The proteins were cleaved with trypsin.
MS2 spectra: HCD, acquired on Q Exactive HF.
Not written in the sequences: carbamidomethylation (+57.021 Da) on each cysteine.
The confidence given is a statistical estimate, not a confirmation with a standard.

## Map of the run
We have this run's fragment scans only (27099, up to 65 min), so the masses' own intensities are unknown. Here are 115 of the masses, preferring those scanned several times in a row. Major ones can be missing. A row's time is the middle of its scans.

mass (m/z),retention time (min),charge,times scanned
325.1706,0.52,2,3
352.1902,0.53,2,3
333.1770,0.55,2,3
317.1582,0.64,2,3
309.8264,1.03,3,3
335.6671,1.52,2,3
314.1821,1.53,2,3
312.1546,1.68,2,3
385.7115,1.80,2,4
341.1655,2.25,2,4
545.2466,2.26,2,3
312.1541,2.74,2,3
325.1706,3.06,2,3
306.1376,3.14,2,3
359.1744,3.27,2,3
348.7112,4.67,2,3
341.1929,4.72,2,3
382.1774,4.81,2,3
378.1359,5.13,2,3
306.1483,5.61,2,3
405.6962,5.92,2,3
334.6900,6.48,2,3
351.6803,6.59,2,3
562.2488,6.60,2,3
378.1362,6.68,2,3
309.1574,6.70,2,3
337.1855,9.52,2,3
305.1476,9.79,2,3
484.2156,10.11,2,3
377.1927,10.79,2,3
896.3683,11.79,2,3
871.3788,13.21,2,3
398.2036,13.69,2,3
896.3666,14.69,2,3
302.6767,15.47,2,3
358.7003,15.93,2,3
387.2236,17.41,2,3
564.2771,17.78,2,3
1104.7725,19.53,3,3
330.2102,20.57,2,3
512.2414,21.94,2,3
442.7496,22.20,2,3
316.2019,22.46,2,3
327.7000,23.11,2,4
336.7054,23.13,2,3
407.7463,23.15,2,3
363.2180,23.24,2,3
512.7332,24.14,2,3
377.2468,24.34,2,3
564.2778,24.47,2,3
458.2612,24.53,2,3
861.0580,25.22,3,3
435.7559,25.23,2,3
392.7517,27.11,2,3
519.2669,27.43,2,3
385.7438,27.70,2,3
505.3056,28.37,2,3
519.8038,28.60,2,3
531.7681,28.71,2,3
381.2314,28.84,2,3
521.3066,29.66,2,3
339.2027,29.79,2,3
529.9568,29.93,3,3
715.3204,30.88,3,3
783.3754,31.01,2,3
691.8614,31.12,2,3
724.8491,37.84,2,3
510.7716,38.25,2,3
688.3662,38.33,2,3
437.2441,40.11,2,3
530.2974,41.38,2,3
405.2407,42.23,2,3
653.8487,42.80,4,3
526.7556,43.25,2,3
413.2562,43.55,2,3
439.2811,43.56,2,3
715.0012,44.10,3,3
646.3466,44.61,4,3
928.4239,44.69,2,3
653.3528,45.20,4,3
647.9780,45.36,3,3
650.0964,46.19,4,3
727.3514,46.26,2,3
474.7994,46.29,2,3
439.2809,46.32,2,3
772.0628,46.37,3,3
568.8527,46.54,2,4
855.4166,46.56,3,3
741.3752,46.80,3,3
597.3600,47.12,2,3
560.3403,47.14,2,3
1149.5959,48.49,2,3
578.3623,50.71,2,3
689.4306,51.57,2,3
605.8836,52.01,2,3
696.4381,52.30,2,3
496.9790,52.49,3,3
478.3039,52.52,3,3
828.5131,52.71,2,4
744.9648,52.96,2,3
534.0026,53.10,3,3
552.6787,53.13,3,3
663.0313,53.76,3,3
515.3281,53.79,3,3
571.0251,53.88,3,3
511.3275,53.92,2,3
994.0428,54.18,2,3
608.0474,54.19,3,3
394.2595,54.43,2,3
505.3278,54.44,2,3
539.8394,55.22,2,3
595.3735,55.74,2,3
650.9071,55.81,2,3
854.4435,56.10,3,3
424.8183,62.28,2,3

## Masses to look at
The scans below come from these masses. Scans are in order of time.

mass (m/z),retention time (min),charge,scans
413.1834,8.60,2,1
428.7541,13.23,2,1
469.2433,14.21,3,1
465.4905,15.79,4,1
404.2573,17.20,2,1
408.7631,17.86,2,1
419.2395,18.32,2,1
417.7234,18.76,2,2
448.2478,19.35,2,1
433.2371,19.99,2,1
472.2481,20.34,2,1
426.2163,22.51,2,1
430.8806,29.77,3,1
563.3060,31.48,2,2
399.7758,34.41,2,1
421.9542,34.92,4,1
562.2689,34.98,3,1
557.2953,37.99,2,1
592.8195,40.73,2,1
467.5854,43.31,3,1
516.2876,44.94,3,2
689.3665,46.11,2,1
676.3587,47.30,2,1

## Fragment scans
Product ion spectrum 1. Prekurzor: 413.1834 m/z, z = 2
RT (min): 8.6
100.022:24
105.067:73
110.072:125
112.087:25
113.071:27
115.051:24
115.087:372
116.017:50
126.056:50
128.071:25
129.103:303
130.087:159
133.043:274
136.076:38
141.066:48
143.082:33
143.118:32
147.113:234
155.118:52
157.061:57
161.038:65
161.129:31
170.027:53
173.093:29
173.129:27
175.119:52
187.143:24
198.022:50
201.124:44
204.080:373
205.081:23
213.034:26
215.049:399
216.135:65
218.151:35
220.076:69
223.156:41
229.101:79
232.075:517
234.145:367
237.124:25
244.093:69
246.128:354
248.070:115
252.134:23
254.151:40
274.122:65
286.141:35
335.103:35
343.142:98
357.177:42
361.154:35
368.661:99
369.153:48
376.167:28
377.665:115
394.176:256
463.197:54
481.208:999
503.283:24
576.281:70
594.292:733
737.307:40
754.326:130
Fragment assignments: 129.103 y1-H2O | 130.087 y1-NH3 | 133.043 Imm-C(cam) | 147.113 y1 | 173.129 internal-IS-CO | 201.124 internal-IS | 204.080 a2 | 216.135 y2-H2O | 220.076 internal-SC-CO | 232.075 b2 | 234.145 y2 | 246.128 internal-CI-CO | 248.070 internal-SC | 274.122 internal-CI | 335.103 internal-SCS | 343.142 internal-CIS-H2O | 361.154 internal-CIS | 368.661 y6-H2O++ | 369.153 y6-NH3++ | 376.167 y3-H2O | 377.665 y6++ | 394.176 y3 | 463.197 y4-H2O | 481.208 y4 | 576.281 y5-H2O | 594.292 y5 | 754.326 y6
Suggested sequence: ACISCSK (confidence 0.99)

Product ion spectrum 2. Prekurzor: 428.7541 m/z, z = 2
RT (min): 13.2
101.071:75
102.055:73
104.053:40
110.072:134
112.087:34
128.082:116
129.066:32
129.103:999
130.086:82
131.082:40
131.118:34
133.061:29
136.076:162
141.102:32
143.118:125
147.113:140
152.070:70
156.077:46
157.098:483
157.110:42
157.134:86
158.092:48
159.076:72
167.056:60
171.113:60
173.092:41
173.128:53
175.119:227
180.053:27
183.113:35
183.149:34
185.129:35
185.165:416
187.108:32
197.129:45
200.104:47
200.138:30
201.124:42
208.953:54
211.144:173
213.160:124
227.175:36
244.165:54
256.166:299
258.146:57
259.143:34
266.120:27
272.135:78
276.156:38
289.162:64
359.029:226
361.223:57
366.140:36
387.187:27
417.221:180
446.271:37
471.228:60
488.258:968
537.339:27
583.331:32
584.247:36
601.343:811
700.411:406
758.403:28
Fragment assignments: 101.071 Imm-Q | 112.087 Imm-R-NH3 | 129.103 a2 | 157.098 b2 | 157.110 y1-H2O | 157.134 internal-IA-CO | 158.092 y1-NH3 | 175.119 y1 | 185.129 internal-IA | 185.165 internal-VI-CO | 200.104 internal-AQ | 213.160 internal-VI | 256.166 b3 | 272.135 y2-NH3 | 289.162 y2 | 417.221 y3 | 471.228 y4-NH3 | 488.258 y4 | 601.343 y5 | 700.411 y6
Suggested sequence: GVVIAQNR (confidence 0.99)

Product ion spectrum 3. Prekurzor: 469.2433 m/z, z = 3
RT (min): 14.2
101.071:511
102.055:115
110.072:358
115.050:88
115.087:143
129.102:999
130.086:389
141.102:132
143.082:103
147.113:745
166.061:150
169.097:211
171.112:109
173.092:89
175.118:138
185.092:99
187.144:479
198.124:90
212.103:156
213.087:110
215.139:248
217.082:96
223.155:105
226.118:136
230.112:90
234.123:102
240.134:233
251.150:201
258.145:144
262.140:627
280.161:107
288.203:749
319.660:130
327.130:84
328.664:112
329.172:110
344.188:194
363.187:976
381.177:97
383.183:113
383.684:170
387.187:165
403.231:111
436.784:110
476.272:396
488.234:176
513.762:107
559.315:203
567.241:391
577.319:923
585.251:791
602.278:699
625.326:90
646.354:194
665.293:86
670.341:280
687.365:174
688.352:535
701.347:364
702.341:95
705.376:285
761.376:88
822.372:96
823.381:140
Fragment assignments: 101.071 Imm-Q | 102.055 Imm-E | 129.102 y1-H2O | 130.086 y1-NH3 | 147.113 y1 | 173.092 y3-H2O++ | 185.092 b3-H2O++ | 187.144 internal-TL-CO | 212.103 internal-QT-H2O | 215.139 internal-TL | 217.082 internal-TD | 230.112 internal-QT | 240.134 b2-H2O | 258.145 b2 | 262.140 y2 | 280.161 y5-H2O++ | 344.188 y6-H2O++ | 363.187 y3 | 387.187 b3 | 476.272 y4 | 488.234 b4 | 513.762 b9-NH3++ | 577.319 y5 | 585.251 b5-NH3 | 602.278 b5 | 687.365 y6-H2O | 688.352 y6-NH3 | 701.347 b6 | 705.376 y6
Suggested sequence: KEETNVQTLTDK (confidence 0.99)

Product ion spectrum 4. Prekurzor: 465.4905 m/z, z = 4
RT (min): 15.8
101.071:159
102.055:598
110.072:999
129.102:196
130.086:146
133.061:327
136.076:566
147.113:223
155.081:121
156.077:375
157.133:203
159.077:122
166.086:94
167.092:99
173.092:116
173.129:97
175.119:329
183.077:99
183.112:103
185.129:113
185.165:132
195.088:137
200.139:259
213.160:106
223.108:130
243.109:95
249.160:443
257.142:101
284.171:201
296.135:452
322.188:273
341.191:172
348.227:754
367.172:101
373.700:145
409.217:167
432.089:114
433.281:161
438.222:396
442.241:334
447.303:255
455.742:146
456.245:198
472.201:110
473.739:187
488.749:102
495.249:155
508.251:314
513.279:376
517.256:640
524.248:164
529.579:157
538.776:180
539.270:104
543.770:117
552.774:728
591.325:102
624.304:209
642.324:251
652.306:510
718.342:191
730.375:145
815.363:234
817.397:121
Fragment assignments: 102.055 Imm-E | 110.072 Imm-H | 129.102 y1-H2O | 130.086 y1-NH3 | 147.113 y1 | 155.081 internal-AT-H2O | 157.133 internal-AI-CO | 159.077 b2 | 167.092 internal-GH-CO | 173.092 internal-AT | 185.129 internal-AI | 195.088 internal-GH | 257.142 y5++ | 284.171 y2 | 296.135 b3 | 341.191 y3 | 367.172 internal-ATGH | 373.700 b7++ | 409.217 b4 | 438.222 b8++ | 442.241 y4 | 488.749 b9++ | 508.251 b10-H2O++ | 513.279 y5 | 517.256 b10++ | 543.770 b11-H2O++ | 552.774 b11++ | 591.325 b6-H2O | 624.304 y6-H2O | 642.324 y6
Suggested sequence: TGHISIHETGAIEATGHK (confidence 0.99)

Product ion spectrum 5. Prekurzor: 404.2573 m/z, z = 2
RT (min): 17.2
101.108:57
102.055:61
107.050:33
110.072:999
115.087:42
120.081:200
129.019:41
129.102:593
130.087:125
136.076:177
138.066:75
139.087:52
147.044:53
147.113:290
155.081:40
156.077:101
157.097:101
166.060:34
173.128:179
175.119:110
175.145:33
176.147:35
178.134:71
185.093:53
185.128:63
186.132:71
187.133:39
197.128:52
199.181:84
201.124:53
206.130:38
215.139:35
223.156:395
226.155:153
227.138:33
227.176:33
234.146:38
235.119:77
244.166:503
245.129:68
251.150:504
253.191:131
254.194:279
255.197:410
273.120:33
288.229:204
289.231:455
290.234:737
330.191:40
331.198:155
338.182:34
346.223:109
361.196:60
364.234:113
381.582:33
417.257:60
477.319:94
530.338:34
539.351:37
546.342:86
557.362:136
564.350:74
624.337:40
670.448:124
Fragment assignments: 101.108 Imm-K | 110.072 Imm-H | 129.102 y1-H2O | 130.087 y1-NH3 | 147.113 y1 | 157.097 internal-SP-CO | 173.128 internal-LS-CO | 185.093 internal-SP | 199.181 internal-LI-CO | 201.124 internal-LS | 223.156 a2 | 226.155 y2-H2O | 227.138 y2-NH3 | 227.176 internal-LI | 244.166 y2 | 251.150 b2 | 331.198 y3 | 346.223 b3-H2O | 364.234 b3 | 477.319 b4 | 539.351 y5-H2O | 546.342 b5-H2O | 557.362 y5 | 564.350 b5 | 670.448 y6
Suggested sequence: HLILSPK (confidence 0.99)

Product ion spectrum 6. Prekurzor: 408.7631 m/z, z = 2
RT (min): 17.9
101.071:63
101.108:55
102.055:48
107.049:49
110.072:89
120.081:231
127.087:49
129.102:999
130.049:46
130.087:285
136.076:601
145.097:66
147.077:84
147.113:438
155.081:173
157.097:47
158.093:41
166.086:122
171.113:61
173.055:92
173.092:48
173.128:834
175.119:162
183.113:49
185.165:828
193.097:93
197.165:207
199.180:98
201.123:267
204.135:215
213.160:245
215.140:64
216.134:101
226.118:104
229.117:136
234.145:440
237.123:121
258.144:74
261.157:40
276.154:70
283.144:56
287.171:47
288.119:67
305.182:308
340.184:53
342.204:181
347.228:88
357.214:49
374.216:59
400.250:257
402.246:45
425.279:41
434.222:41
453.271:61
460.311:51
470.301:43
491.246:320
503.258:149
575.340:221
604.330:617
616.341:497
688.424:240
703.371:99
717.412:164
Fragment assignments: 101.108 a1 | 129.102 y1-H2O | 130.087 y1-NH3 | 147.113 y1 | 216.134 y2-H2O | 234.145 y2 | 340.184 b3-NH3 | 342.204 internal-IDL | 347.228 y3 | 357.214 b3 | 400.250 p-NH3++ | 453.271 b4-NH3 | 460.311 y4 | 470.301 b4 | 575.340 y5 | 688.424 y6
Suggested sequence: KIDLISK (confidence 0.90)

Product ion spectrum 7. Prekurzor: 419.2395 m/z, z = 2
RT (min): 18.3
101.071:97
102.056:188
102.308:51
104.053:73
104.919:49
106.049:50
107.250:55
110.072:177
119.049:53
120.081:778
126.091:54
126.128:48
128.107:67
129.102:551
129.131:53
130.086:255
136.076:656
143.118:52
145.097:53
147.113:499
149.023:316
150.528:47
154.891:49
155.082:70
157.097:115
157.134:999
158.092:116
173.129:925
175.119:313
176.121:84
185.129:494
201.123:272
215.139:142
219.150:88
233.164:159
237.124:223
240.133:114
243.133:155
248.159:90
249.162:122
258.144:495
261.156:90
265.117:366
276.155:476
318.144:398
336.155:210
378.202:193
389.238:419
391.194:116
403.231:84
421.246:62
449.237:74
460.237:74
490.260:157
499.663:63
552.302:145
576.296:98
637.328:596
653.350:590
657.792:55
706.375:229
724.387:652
Fragment assignments: 102.056 Imm-E | 129.102 y1-H2O | 130.086 y1-NH3 | 136.076 Imm-Y | 147.113 y1 | 157.134 a2 | 185.129 b2 | 215.139 internal-IE-CO | 237.124 internal-TY-CO | 243.133 internal-IE | 258.144 y2-H2O | 265.117 internal-TY | 276.155 y2 | 318.144 internal-ATY-H2O | 336.155 internal-ATY | 378.202 internal-TYI | 389.238 y3 | 421.246 a4 | 449.237 b4 | 552.302 y4 | 653.350 y5 | 706.375 y6-H2O | 724.387 y6
Suggested sequence: IATYIEK (confidence 0.99)

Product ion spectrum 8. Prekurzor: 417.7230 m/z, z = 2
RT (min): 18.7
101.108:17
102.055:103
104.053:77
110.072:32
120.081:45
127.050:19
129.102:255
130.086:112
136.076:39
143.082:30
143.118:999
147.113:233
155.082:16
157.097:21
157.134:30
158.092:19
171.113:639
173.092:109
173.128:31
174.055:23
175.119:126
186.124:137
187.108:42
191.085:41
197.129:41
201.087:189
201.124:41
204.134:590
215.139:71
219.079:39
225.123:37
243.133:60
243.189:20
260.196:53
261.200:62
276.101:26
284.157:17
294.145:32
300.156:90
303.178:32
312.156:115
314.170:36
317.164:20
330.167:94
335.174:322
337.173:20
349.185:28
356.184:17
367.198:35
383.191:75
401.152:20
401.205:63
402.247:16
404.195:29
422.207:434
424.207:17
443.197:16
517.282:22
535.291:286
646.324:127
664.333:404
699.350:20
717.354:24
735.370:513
Fragment assignments: 101.108 Imm-K | 102.055 Imm-E | 104.053 Imm-M | 129.102 y1-H2O | 130.086 y1-NH3 | 143.118 a2 | 147.113 y1 | 171.113 b2 | 173.092 internal-AE-CO | 173.128 internal-LS-CO | 186.124 y2-H2O | 187.108 y2-NH3 | 191.085 internal-SM-CO | 201.087 internal-AE | 201.124 internal-LS | 204.134 y2 | 215.139 internal-EL-CO | 219.079 internal-SM | 225.123 internal-EL-H2O | 243.133 internal-EL | 276.101 internal-SMG | 300.156 b3 | 312.156 internal-ELS-H2O | 314.170 internal-AEL | 317.164 y3-H2O | 330.167 internal-ELS | 335.174 y3 | 401.205 internal-AELS | 404.195 y4-H2O | 422.207 y4 | 517.282 y5-H2O | 535.291 y5 | 646.324 y6-H2O | 664.333 y6 | 717.354 y7-H2O | 735.370 y7
Suggested sequence: VAELSMGK (confidence 0.99)

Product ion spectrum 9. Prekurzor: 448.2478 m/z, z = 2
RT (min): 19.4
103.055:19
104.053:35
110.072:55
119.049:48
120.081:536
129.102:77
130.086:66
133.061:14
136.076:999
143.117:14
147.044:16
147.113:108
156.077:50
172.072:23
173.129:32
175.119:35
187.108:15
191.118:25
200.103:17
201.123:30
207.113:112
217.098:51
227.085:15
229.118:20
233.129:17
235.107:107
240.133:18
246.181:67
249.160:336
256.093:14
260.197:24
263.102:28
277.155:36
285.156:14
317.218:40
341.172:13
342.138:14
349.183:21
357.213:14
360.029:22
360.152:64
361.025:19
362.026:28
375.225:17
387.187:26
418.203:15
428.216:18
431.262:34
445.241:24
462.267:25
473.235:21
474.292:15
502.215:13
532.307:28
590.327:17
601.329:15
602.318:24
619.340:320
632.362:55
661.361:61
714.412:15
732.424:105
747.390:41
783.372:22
Fragment assignments: 129.102 y1-H2O | 130.086 y1-NH3 | 136.076 Imm-Y | 147.113 y1 | 172.072 internal-NG | 173.129 internal-LS-CO | 201.123 internal-LS | 249.160 a2 | 260.197 y2 | 277.155 b2 | 285.156 internal-NGL | 317.218 y3 | 360.152 internal-STNG | 431.262 y4 | 532.307 y5 | 601.329 y6-H2O | 602.318 y6-NH3 | 619.340 y6 | 714.412 y7-H2O | 732.424 y7
Suggested sequence: YLSTNGLK (confidence 0.99)

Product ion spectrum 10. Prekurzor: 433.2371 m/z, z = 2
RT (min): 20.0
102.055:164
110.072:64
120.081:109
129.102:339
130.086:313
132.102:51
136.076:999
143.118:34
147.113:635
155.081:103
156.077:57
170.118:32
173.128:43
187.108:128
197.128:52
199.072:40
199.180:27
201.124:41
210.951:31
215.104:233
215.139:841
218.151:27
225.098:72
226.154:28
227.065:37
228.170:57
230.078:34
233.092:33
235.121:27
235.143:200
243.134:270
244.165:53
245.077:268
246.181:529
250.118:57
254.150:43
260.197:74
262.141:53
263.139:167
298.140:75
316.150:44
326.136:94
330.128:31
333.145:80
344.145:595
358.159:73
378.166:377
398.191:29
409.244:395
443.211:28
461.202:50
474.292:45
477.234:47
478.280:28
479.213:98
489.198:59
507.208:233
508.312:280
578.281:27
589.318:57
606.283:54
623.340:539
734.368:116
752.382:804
Fragment assignments: 102.055 Imm-E | 129.102 y1-H2O | 130.086 y1-NH3 | 136.076 Imm-Y | 147.113 y1 | 187.108 internal-DV-CO | 215.104 internal-DV | 215.139 a2 | 227.065 internal-ED-H2O | 228.170 y2-H2O | 235.143 internal-VY-CO | 243.134 b2 | 245.077 internal-ED | 246.181 y2 | 263.139 internal-VY | 326.136 internal-EDV-H2O | 344.145 internal-EDV | 358.159 b3 | 378.166 internal-DVY | 409.244 y3 | 477.234 internal-DVYV | 507.208 internal-EDVY | 508.312 y4 | 623.340 y5 | 734.368 y6-H2O | 752.382 y6
Suggested sequence: IEDVYVK (confidence 0.99)

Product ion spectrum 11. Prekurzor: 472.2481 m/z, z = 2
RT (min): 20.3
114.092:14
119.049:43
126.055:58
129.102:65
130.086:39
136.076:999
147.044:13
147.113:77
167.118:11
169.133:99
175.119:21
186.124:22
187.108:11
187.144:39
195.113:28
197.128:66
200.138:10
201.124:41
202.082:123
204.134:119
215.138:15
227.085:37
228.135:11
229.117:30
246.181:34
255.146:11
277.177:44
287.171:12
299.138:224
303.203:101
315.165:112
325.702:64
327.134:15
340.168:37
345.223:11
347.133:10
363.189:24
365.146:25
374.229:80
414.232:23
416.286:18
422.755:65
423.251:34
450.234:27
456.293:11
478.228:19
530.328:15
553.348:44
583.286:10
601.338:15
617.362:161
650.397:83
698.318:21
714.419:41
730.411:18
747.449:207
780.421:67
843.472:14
Fragment assignments: 129.102 y1-H2O | 130.086 y1-NH3 | 136.076 Imm-Y | 147.113 y1 | 186.124 y2-H2O | 187.108 y2-NH3 | 200.138 internal-NI-CO | 202.082 internal-SN | 204.134 y2 | 228.135 internal-NI | 299.138 a2 | 303.203 y3 | 315.165 internal-SNI | 327.134 b2 | 347.133 internal-YSN-H2O | 365.146 internal-YSN | 414.232 internal-SNIV | 416.286 y4 | 478.228 internal-YSNI | 530.328 y5 | 617.362 y6 | 780.421 y7
Suggested sequence: YYSNIVGK (confidence 0.99)

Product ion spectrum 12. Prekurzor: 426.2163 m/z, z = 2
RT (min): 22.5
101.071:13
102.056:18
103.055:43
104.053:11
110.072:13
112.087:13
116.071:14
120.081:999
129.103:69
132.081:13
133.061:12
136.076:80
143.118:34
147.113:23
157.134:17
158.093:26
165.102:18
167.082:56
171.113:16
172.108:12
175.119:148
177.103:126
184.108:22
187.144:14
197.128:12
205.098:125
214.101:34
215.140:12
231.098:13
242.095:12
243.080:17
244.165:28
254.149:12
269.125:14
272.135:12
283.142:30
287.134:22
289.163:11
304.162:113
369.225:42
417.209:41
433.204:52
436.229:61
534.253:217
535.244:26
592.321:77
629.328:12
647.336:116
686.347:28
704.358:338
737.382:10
Fragment assignments: 102.056 Imm-E | 112.087 Imm-R-NH3 | 120.081 Imm-F | 143.118 internal-GL-CO | 158.093 y1-NH3 | 171.113 internal-GL | 175.119 y1 | 177.103 a2 | 187.144 internal-LT-CO | 197.128 internal-LT-H2O | 205.098 b2 | 215.140 internal-LT | 231.098 internal-TE | 287.134 y2-NH3 | 304.162 y2 | 417.209 p-H2O++ | 433.204 y3 | 534.253 y4 | 629.328 y5-H2O | 647.336 y5 | 686.347 y6-H2O | 704.358 y6
Suggested sequence: FGLTEER (confidence 0.99)

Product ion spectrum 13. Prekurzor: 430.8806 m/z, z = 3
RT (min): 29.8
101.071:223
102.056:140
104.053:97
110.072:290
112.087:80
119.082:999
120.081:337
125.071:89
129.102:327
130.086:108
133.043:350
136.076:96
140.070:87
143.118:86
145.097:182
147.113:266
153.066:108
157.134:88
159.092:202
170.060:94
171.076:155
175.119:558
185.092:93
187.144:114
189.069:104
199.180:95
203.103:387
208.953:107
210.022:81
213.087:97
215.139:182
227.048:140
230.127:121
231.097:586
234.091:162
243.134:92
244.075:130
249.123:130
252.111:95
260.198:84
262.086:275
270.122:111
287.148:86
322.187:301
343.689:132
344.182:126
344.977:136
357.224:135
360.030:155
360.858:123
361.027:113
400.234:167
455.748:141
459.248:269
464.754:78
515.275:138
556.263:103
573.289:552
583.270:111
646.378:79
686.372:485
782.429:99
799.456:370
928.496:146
Fragment assignments: 102.056 Imm-E | 110.072 Imm-H | 112.087 Imm-R-NH3 | 120.081 Imm-F | 133.043 Imm-C(cam) | 175.119 y1 | 203.103 internal-TE-CO | 213.087 internal-TE-H2O | 215.139 internal-EL-CO | 230.127 y3++ | 231.097 internal-TE | 234.091 a2 | 243.134 internal-EL | 244.075 b2-H2O | 252.111 internal-NH | 262.086 b2 | 287.148 y4++ | 322.187 y2 | 343.689 y5++ | 344.182 internal-TEL | 400.234 y6++ | 455.748 y7-H2O++ | 459.248 y3 | 464.754 y7++ | 515.275 y8++ | 556.263 y4-NH3 | 573.289 y4 | 686.372 y5 | 782.429 y6-NH3 | 799.456 y6 | 928.496 y7
Suggested sequence: TCTELLNHFR (confidence 0.99)

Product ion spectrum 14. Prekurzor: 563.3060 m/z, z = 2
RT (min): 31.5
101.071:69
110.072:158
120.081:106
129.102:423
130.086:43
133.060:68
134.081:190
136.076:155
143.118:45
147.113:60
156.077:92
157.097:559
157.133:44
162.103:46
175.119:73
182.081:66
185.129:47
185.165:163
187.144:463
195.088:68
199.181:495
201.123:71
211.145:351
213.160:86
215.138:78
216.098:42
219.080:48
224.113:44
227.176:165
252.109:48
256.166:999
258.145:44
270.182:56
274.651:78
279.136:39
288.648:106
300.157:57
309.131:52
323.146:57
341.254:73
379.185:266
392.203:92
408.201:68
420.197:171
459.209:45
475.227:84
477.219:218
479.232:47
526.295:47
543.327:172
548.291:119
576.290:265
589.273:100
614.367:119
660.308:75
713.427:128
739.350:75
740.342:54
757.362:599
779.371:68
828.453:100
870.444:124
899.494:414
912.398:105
Fragment assignments: 110.072 Imm-H | 129.102 a2 | 136.076 Imm-Y | 157.097 b2 | 182.081 y1 | 252.109 internal-GGH | 256.166 b3 | 309.131 internal-GGHG | 323.146 internal-AGGH | 379.185 y8++ | 420.197 internal-PAGGH | 475.227 y4 | 477.219 internal-PAGGHG | 589.273 y6 | 660.308 y7 | 757.362 y8 | 870.444 y9
Suggested sequence: GVVLPAGGHGVY (confidence 0.99)

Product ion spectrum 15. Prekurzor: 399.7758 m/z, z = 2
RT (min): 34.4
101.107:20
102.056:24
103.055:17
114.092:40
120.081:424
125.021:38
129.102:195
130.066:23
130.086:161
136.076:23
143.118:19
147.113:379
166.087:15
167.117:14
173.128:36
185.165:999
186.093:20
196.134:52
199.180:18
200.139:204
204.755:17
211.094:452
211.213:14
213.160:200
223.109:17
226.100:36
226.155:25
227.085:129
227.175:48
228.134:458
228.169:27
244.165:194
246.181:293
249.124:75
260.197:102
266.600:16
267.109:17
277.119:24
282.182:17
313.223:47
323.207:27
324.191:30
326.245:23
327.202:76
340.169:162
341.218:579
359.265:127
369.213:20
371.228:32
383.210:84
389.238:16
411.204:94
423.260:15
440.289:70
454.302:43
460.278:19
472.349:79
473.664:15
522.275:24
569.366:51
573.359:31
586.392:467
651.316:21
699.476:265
Fragment assignments: 101.107 Imm-K | 129.102 y1-H2O | 130.086 y1-NH3 | 147.113 y1 | 185.165 a2 | 199.180 internal-LL-CO | 200.139 internal-IN-CO | 213.160 b2 | 227.175 internal-LL | 228.134 internal-IN | 228.169 y2-H2O | 246.181 y2 | 326.245 internal-LLV | 327.202 b3 | 341.218 internal-INL | 359.265 y3 | 423.260 b4-NH3 | 440.289 b4 | 454.302 internal-INLL | 472.349 y4 | 569.366 y5-NH3 | 586.392 y5 | 699.476 y6
Suggested sequence: VINLLVK (confidence 0.99)

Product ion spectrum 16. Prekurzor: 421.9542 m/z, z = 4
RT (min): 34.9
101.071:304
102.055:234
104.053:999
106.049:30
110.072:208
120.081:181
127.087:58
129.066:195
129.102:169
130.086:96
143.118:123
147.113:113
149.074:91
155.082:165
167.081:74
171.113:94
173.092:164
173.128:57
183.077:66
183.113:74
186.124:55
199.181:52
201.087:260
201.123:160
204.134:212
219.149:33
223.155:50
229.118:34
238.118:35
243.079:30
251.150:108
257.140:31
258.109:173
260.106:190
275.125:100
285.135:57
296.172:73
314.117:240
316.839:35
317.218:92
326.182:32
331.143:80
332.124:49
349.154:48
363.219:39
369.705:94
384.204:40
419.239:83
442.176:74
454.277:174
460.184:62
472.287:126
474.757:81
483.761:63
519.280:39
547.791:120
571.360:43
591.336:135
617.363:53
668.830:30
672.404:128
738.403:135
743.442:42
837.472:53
Fragment assignments: 101.071 Imm-Q | 102.055 a1 | 104.053 Imm-M | 110.072 Imm-H | 120.081 Imm-F | 129.066 internal-GA | 129.102 y1-H2O | 130.086 y1-NH3 | 143.118 internal-LG-CO | 147.113 y1 | 171.113 internal-LG | 173.092 a2 | 183.077 b2-H2O | 186.124 y2-H2O | 201.087 b2 | 201.123 internal-EV-CO | 204.134 y2 | 223.155 internal-HL-CO | 229.118 internal-EV | 251.150 internal-HL | 257.140 internal-FH-CO | 258.109 internal-GAE | 260.106 internal-MQ | 275.125 internal-HH | 285.135 internal-FH | 296.172 y5++ | 314.117 b3-H2O | 317.218 y3 | 331.143 internal-AMQ | 332.124 b3 | 369.705 y6++ | 384.204 internal-VFH | 419.239 y7++ | 442.176 b4-H2O | 454.277 y4 | 460.184 b4 | 474.757 y8-H2O++ | 483.761 y8++ | 519.280 y9++ | 547.791 y10++ | 591.336 y5 | 668.830 y12-NH3++ | 738.403 y6 | 837.472 y7
Suggested sequence: EAMQMGAEVFHHLGK (confidence 0.99)

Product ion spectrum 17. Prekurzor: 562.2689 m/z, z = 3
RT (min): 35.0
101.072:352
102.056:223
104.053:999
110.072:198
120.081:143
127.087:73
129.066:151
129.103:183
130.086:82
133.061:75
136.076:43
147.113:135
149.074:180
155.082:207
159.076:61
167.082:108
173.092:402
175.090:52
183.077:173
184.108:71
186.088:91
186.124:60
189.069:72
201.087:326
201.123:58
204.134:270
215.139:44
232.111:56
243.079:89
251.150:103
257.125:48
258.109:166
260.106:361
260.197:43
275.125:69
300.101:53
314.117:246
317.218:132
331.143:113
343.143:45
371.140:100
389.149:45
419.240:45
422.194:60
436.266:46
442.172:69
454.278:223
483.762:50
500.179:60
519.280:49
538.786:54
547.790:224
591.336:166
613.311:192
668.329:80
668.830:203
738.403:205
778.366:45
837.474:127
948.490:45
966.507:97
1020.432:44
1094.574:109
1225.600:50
Same neutral mass as scan 16, at another charge and at about the same time. The peaks in common include that scan's y4, y5, y6, y7, y7++, y8++, y9++ and y10++.
Fragment assignments: 101.072 Imm-Q | 102.056 a1 | 104.053 Imm-M | 110.072 Imm-H | 120.081 Imm-F | 129.066 internal-GA | 129.103 y1-H2O | 130.086 y1-NH3 | 147.113 y1 | 173.092 a2 | 183.077 b2-H2O | 186.124 y2-H2O | 189.069 internal-MG | 201.087 b2 | 204.134 y2 | 232.111 internal-MQ-CO | 251.150 internal-HL | 258.109 internal-GAE | 260.106 internal-MQ | 275.125 internal-HH | 314.117 b3-H2O | 317.218 y3 | 331.143 internal-AMQ | 389.149 internal-MGAE | 419.240 y7++ | 422.194 internal-FHH | 436.266 y4-H2O | 442.172 b4-H2O | 454.278 y4 | 483.762 y8++ | 519.280 y9++ | 538.786 y10-H2O++ | 547.790 y10++ | 591.336 y5 | 613.311 y11++ | 668.329 y12-H2O++ | 668.830 y12-NH3++ | 738.403 y6 | 837.474 y7 | 966.507 y8 | 1094.574 y10
Suggested sequence: EAMQMGAEVFHHLGK (confidence 0.99)

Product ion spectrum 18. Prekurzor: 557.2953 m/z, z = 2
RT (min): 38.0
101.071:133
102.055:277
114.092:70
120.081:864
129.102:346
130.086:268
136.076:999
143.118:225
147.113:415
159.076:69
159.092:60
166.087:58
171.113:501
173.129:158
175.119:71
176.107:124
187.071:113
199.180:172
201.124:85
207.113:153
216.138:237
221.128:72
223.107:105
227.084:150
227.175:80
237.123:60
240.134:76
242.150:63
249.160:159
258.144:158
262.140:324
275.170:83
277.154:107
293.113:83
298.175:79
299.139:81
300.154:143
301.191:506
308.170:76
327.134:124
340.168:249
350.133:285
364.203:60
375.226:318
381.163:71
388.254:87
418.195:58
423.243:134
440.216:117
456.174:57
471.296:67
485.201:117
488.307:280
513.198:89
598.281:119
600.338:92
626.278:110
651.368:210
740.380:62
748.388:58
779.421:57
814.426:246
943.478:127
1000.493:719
Fragment assignments: 102.055 Imm-E | 129.102 y1-H2O | 130.086 y1-NH3 | 136.076 Imm-Y | 143.118 a2 | 147.113 y1 | 159.076 internal-GE-CO | 171.113 b2 | 187.071 internal-GE | 199.180 internal-LL-CO | 227.175 internal-LL | 249.160 internal-YL-CO | 262.140 y2 | 277.154 internal-YL | 293.113 internal-EY | 299.139 internal-YY-CO | 300.154 b3 | 327.134 internal-YY | 350.133 internal-GEY | 375.226 y3 | 440.216 internal-YYL | 456.174 internal-EYY | 488.307 y4 | 513.198 internal-GEYY | 626.278 b5 | 651.368 y5 | 814.426 y6 | 943.478 y7 | 1000.493 y8
Suggested sequence: IGEYYLLDK (confidence 0.99)

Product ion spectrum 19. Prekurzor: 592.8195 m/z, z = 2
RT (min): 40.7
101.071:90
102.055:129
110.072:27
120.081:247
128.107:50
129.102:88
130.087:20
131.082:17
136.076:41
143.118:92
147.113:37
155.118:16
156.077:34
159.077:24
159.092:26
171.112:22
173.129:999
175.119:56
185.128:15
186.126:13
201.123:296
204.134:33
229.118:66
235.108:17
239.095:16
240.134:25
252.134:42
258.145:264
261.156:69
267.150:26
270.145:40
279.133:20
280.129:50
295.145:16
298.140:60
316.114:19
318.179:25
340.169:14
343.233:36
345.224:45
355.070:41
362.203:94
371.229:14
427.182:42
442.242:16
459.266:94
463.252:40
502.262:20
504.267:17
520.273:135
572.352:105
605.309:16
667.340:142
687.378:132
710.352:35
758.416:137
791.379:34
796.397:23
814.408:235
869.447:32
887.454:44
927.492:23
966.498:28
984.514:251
Fragment assignments: 120.081 Imm-F | 129.102 y1-H2O | 130.087 y1-NH3 | 131.082 internal-GT-CO | 143.118 internal-GI-CO | 147.113 y1 | 159.077 internal-GT | 171.112 internal-GI | 173.129 a2 | 186.126 y2-H2O | 201.123 b2 | 204.134 y2 | 240.134 b3-H2O | 258.145 b3 | 261.156 y3 | 267.150 internal-FF-CO | 295.145 internal-FF | 318.179 internal-GIF | 343.233 a4 | 362.203 y4 | 371.229 b4 | 463.252 y5 | 502.262 y6-H2O | 520.273 y6 | 667.340 y7 | 796.397 y8-H2O | 814.408 y8 | 927.492 y9 | 966.498 y10-H2O | 984.514 y10
Suggested sequence: TVGIFFGTTGGK (confidence 0.99)

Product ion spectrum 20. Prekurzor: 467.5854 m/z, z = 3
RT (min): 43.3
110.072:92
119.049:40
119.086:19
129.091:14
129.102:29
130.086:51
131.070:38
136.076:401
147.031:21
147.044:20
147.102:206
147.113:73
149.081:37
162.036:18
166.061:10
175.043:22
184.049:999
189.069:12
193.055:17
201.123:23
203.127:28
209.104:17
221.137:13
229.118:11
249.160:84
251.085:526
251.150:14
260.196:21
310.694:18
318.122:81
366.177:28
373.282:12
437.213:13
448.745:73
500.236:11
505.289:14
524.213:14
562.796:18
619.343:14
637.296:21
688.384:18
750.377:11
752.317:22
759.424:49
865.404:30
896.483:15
Fragment assignments: 110.072 Imm-H | 129.102 y1-H2O | 130.086 y1-NH3 | 136.076 Imm-Y | 147.113 y1 | 249.160 a2 | 260.196 y2 | 366.177 internal-DIH | 373.282 y3 | 437.213 internal-DIHA | 448.745 y8++ | 505.289 y9++ | 562.796 y10++ | 619.343 y11++ | 688.384 y6 | 759.424 y7 | 896.483 y8
Suggested sequence: YIDIHAAEDLIK (confidence 0.99)

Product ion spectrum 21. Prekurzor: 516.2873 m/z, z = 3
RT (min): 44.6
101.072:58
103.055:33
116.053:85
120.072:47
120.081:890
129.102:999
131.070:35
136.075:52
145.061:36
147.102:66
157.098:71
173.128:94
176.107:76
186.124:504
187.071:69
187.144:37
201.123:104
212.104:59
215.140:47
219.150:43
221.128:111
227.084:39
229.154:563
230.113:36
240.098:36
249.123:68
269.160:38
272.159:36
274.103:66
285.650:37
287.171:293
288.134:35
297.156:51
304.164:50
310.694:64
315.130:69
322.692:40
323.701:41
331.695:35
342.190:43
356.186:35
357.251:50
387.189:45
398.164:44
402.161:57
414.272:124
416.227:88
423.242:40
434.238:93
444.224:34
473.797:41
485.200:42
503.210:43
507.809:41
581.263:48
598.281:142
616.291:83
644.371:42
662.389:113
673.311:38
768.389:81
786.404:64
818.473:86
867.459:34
Fragment assignments: 101.072 Imm-Q | 120.081 Imm-F | 173.128 a2 | 201.123 b2 | 229.154 y2 | 269.160 internal-TGK-H2O | 272.159 internal-TIG | 274.103 internal-SGE | 287.171 internal-TGK | 304.164 internal-GVF | 315.130 internal-GEQ | 322.692 y6-H2O++ | 331.695 y6++ | 357.251 y3 | 387.189 b4 | 402.161 internal-SGEQ | 414.272 y4 | 434.238 internal-FTGK | 507.809 y10-H2O++ | 598.281 b6-H2O | 616.291 b6 | 644.371 y6-H2O | 662.389 y6 | 768.389 b8-H2O | 786.404 b8 | 818.473 y8 | 867.459 b9-H2O
Suggested sequence: LSGEQTIGVFTGKPL (confidence 0.99)

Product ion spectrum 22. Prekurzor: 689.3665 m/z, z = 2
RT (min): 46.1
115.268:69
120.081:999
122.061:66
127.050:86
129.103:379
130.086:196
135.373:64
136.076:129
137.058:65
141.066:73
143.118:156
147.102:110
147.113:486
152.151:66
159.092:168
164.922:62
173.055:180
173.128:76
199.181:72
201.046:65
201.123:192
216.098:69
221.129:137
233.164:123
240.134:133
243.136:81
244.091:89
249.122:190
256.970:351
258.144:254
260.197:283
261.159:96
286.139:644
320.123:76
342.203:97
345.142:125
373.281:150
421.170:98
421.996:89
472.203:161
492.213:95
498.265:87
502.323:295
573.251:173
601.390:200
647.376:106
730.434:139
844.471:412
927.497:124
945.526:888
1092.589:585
Fragment assignments: 120.081 Imm-F | 129.103 y1-H2O | 130.086 y1-NH3 | 147.113 y1 | 173.055 b2 | 216.098 internal-TN | 221.129 internal-FT-CO | 233.164 internal-IF-CO | 243.136 internal-EI | 244.091 internal-NE | 249.122 internal-FT | 258.144 a3 | 260.197 y2 | 261.159 internal-IF | 286.139 b3 | 342.203 internal-VEI | 345.142 internal-TNE | 373.281 y3 | 472.203 internal-NEVE | 502.323 y4 | 601.390 y5 | 730.434 y6 | 844.471 y7 | 945.526 y8 | 1092.589 y9
Suggested sequence: GDIFTNEVEIIK (confidence 0.99)

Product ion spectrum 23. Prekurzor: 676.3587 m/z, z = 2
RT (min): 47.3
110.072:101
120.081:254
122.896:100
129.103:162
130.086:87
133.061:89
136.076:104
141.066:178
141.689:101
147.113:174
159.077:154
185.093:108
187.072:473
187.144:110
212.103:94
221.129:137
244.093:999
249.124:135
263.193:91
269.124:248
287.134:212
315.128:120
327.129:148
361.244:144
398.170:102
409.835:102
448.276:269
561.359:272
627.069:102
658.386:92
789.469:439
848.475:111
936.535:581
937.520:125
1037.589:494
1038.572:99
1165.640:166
Fragment assignments: 120.081 Imm-F | 129.103 y1-H2O | 130.086 y1-NH3 | 147.113 y1 | 159.077 a2 | 187.072 b2 | 221.129 internal-TF-CO | 244.093 b3 | 249.124 internal-TF | 287.134 a4 | 315.128 b4 | 361.244 y3 | 398.170 b5-H2O | 448.276 y4 | 561.359 y5 | 789.469 y7 | 936.535 y8 | 1037.589 y9 | 1165.640 y11
Suggested sequence: ADGATFLDISTLK (confidence 0.99)

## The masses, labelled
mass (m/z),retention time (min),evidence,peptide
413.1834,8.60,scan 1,ACISCSK
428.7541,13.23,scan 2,GVVIAQNR
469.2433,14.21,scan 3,KEETNVQTLTDK
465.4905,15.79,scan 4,TGHISIHETGAIEATGHK
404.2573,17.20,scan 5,HLILSPK
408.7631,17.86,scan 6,KIDLISK
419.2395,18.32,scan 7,IATYIEK
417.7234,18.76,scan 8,VAELSMGK
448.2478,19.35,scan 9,YLSTNGLK
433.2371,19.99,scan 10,IEDVYVK
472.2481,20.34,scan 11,YYSNIVGK
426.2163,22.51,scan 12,FGLTEER
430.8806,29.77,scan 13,TCTELLNHFR
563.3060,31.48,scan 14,GVVLPAGGHGVY
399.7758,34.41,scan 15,VINLLVK
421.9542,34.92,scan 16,EAMQMGAEVFHHLGK
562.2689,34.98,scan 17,EAMQMGAEVFHHLGK
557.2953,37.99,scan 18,IGEYYLLDK
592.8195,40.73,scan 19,TVGIFFGTTGGK
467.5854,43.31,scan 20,YIDIHAAEDLIK
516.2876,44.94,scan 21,LSGEQTIGVFTGKPL
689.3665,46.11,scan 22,GDIFTNEVEIIK
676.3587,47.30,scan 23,ADGATFLDISTLK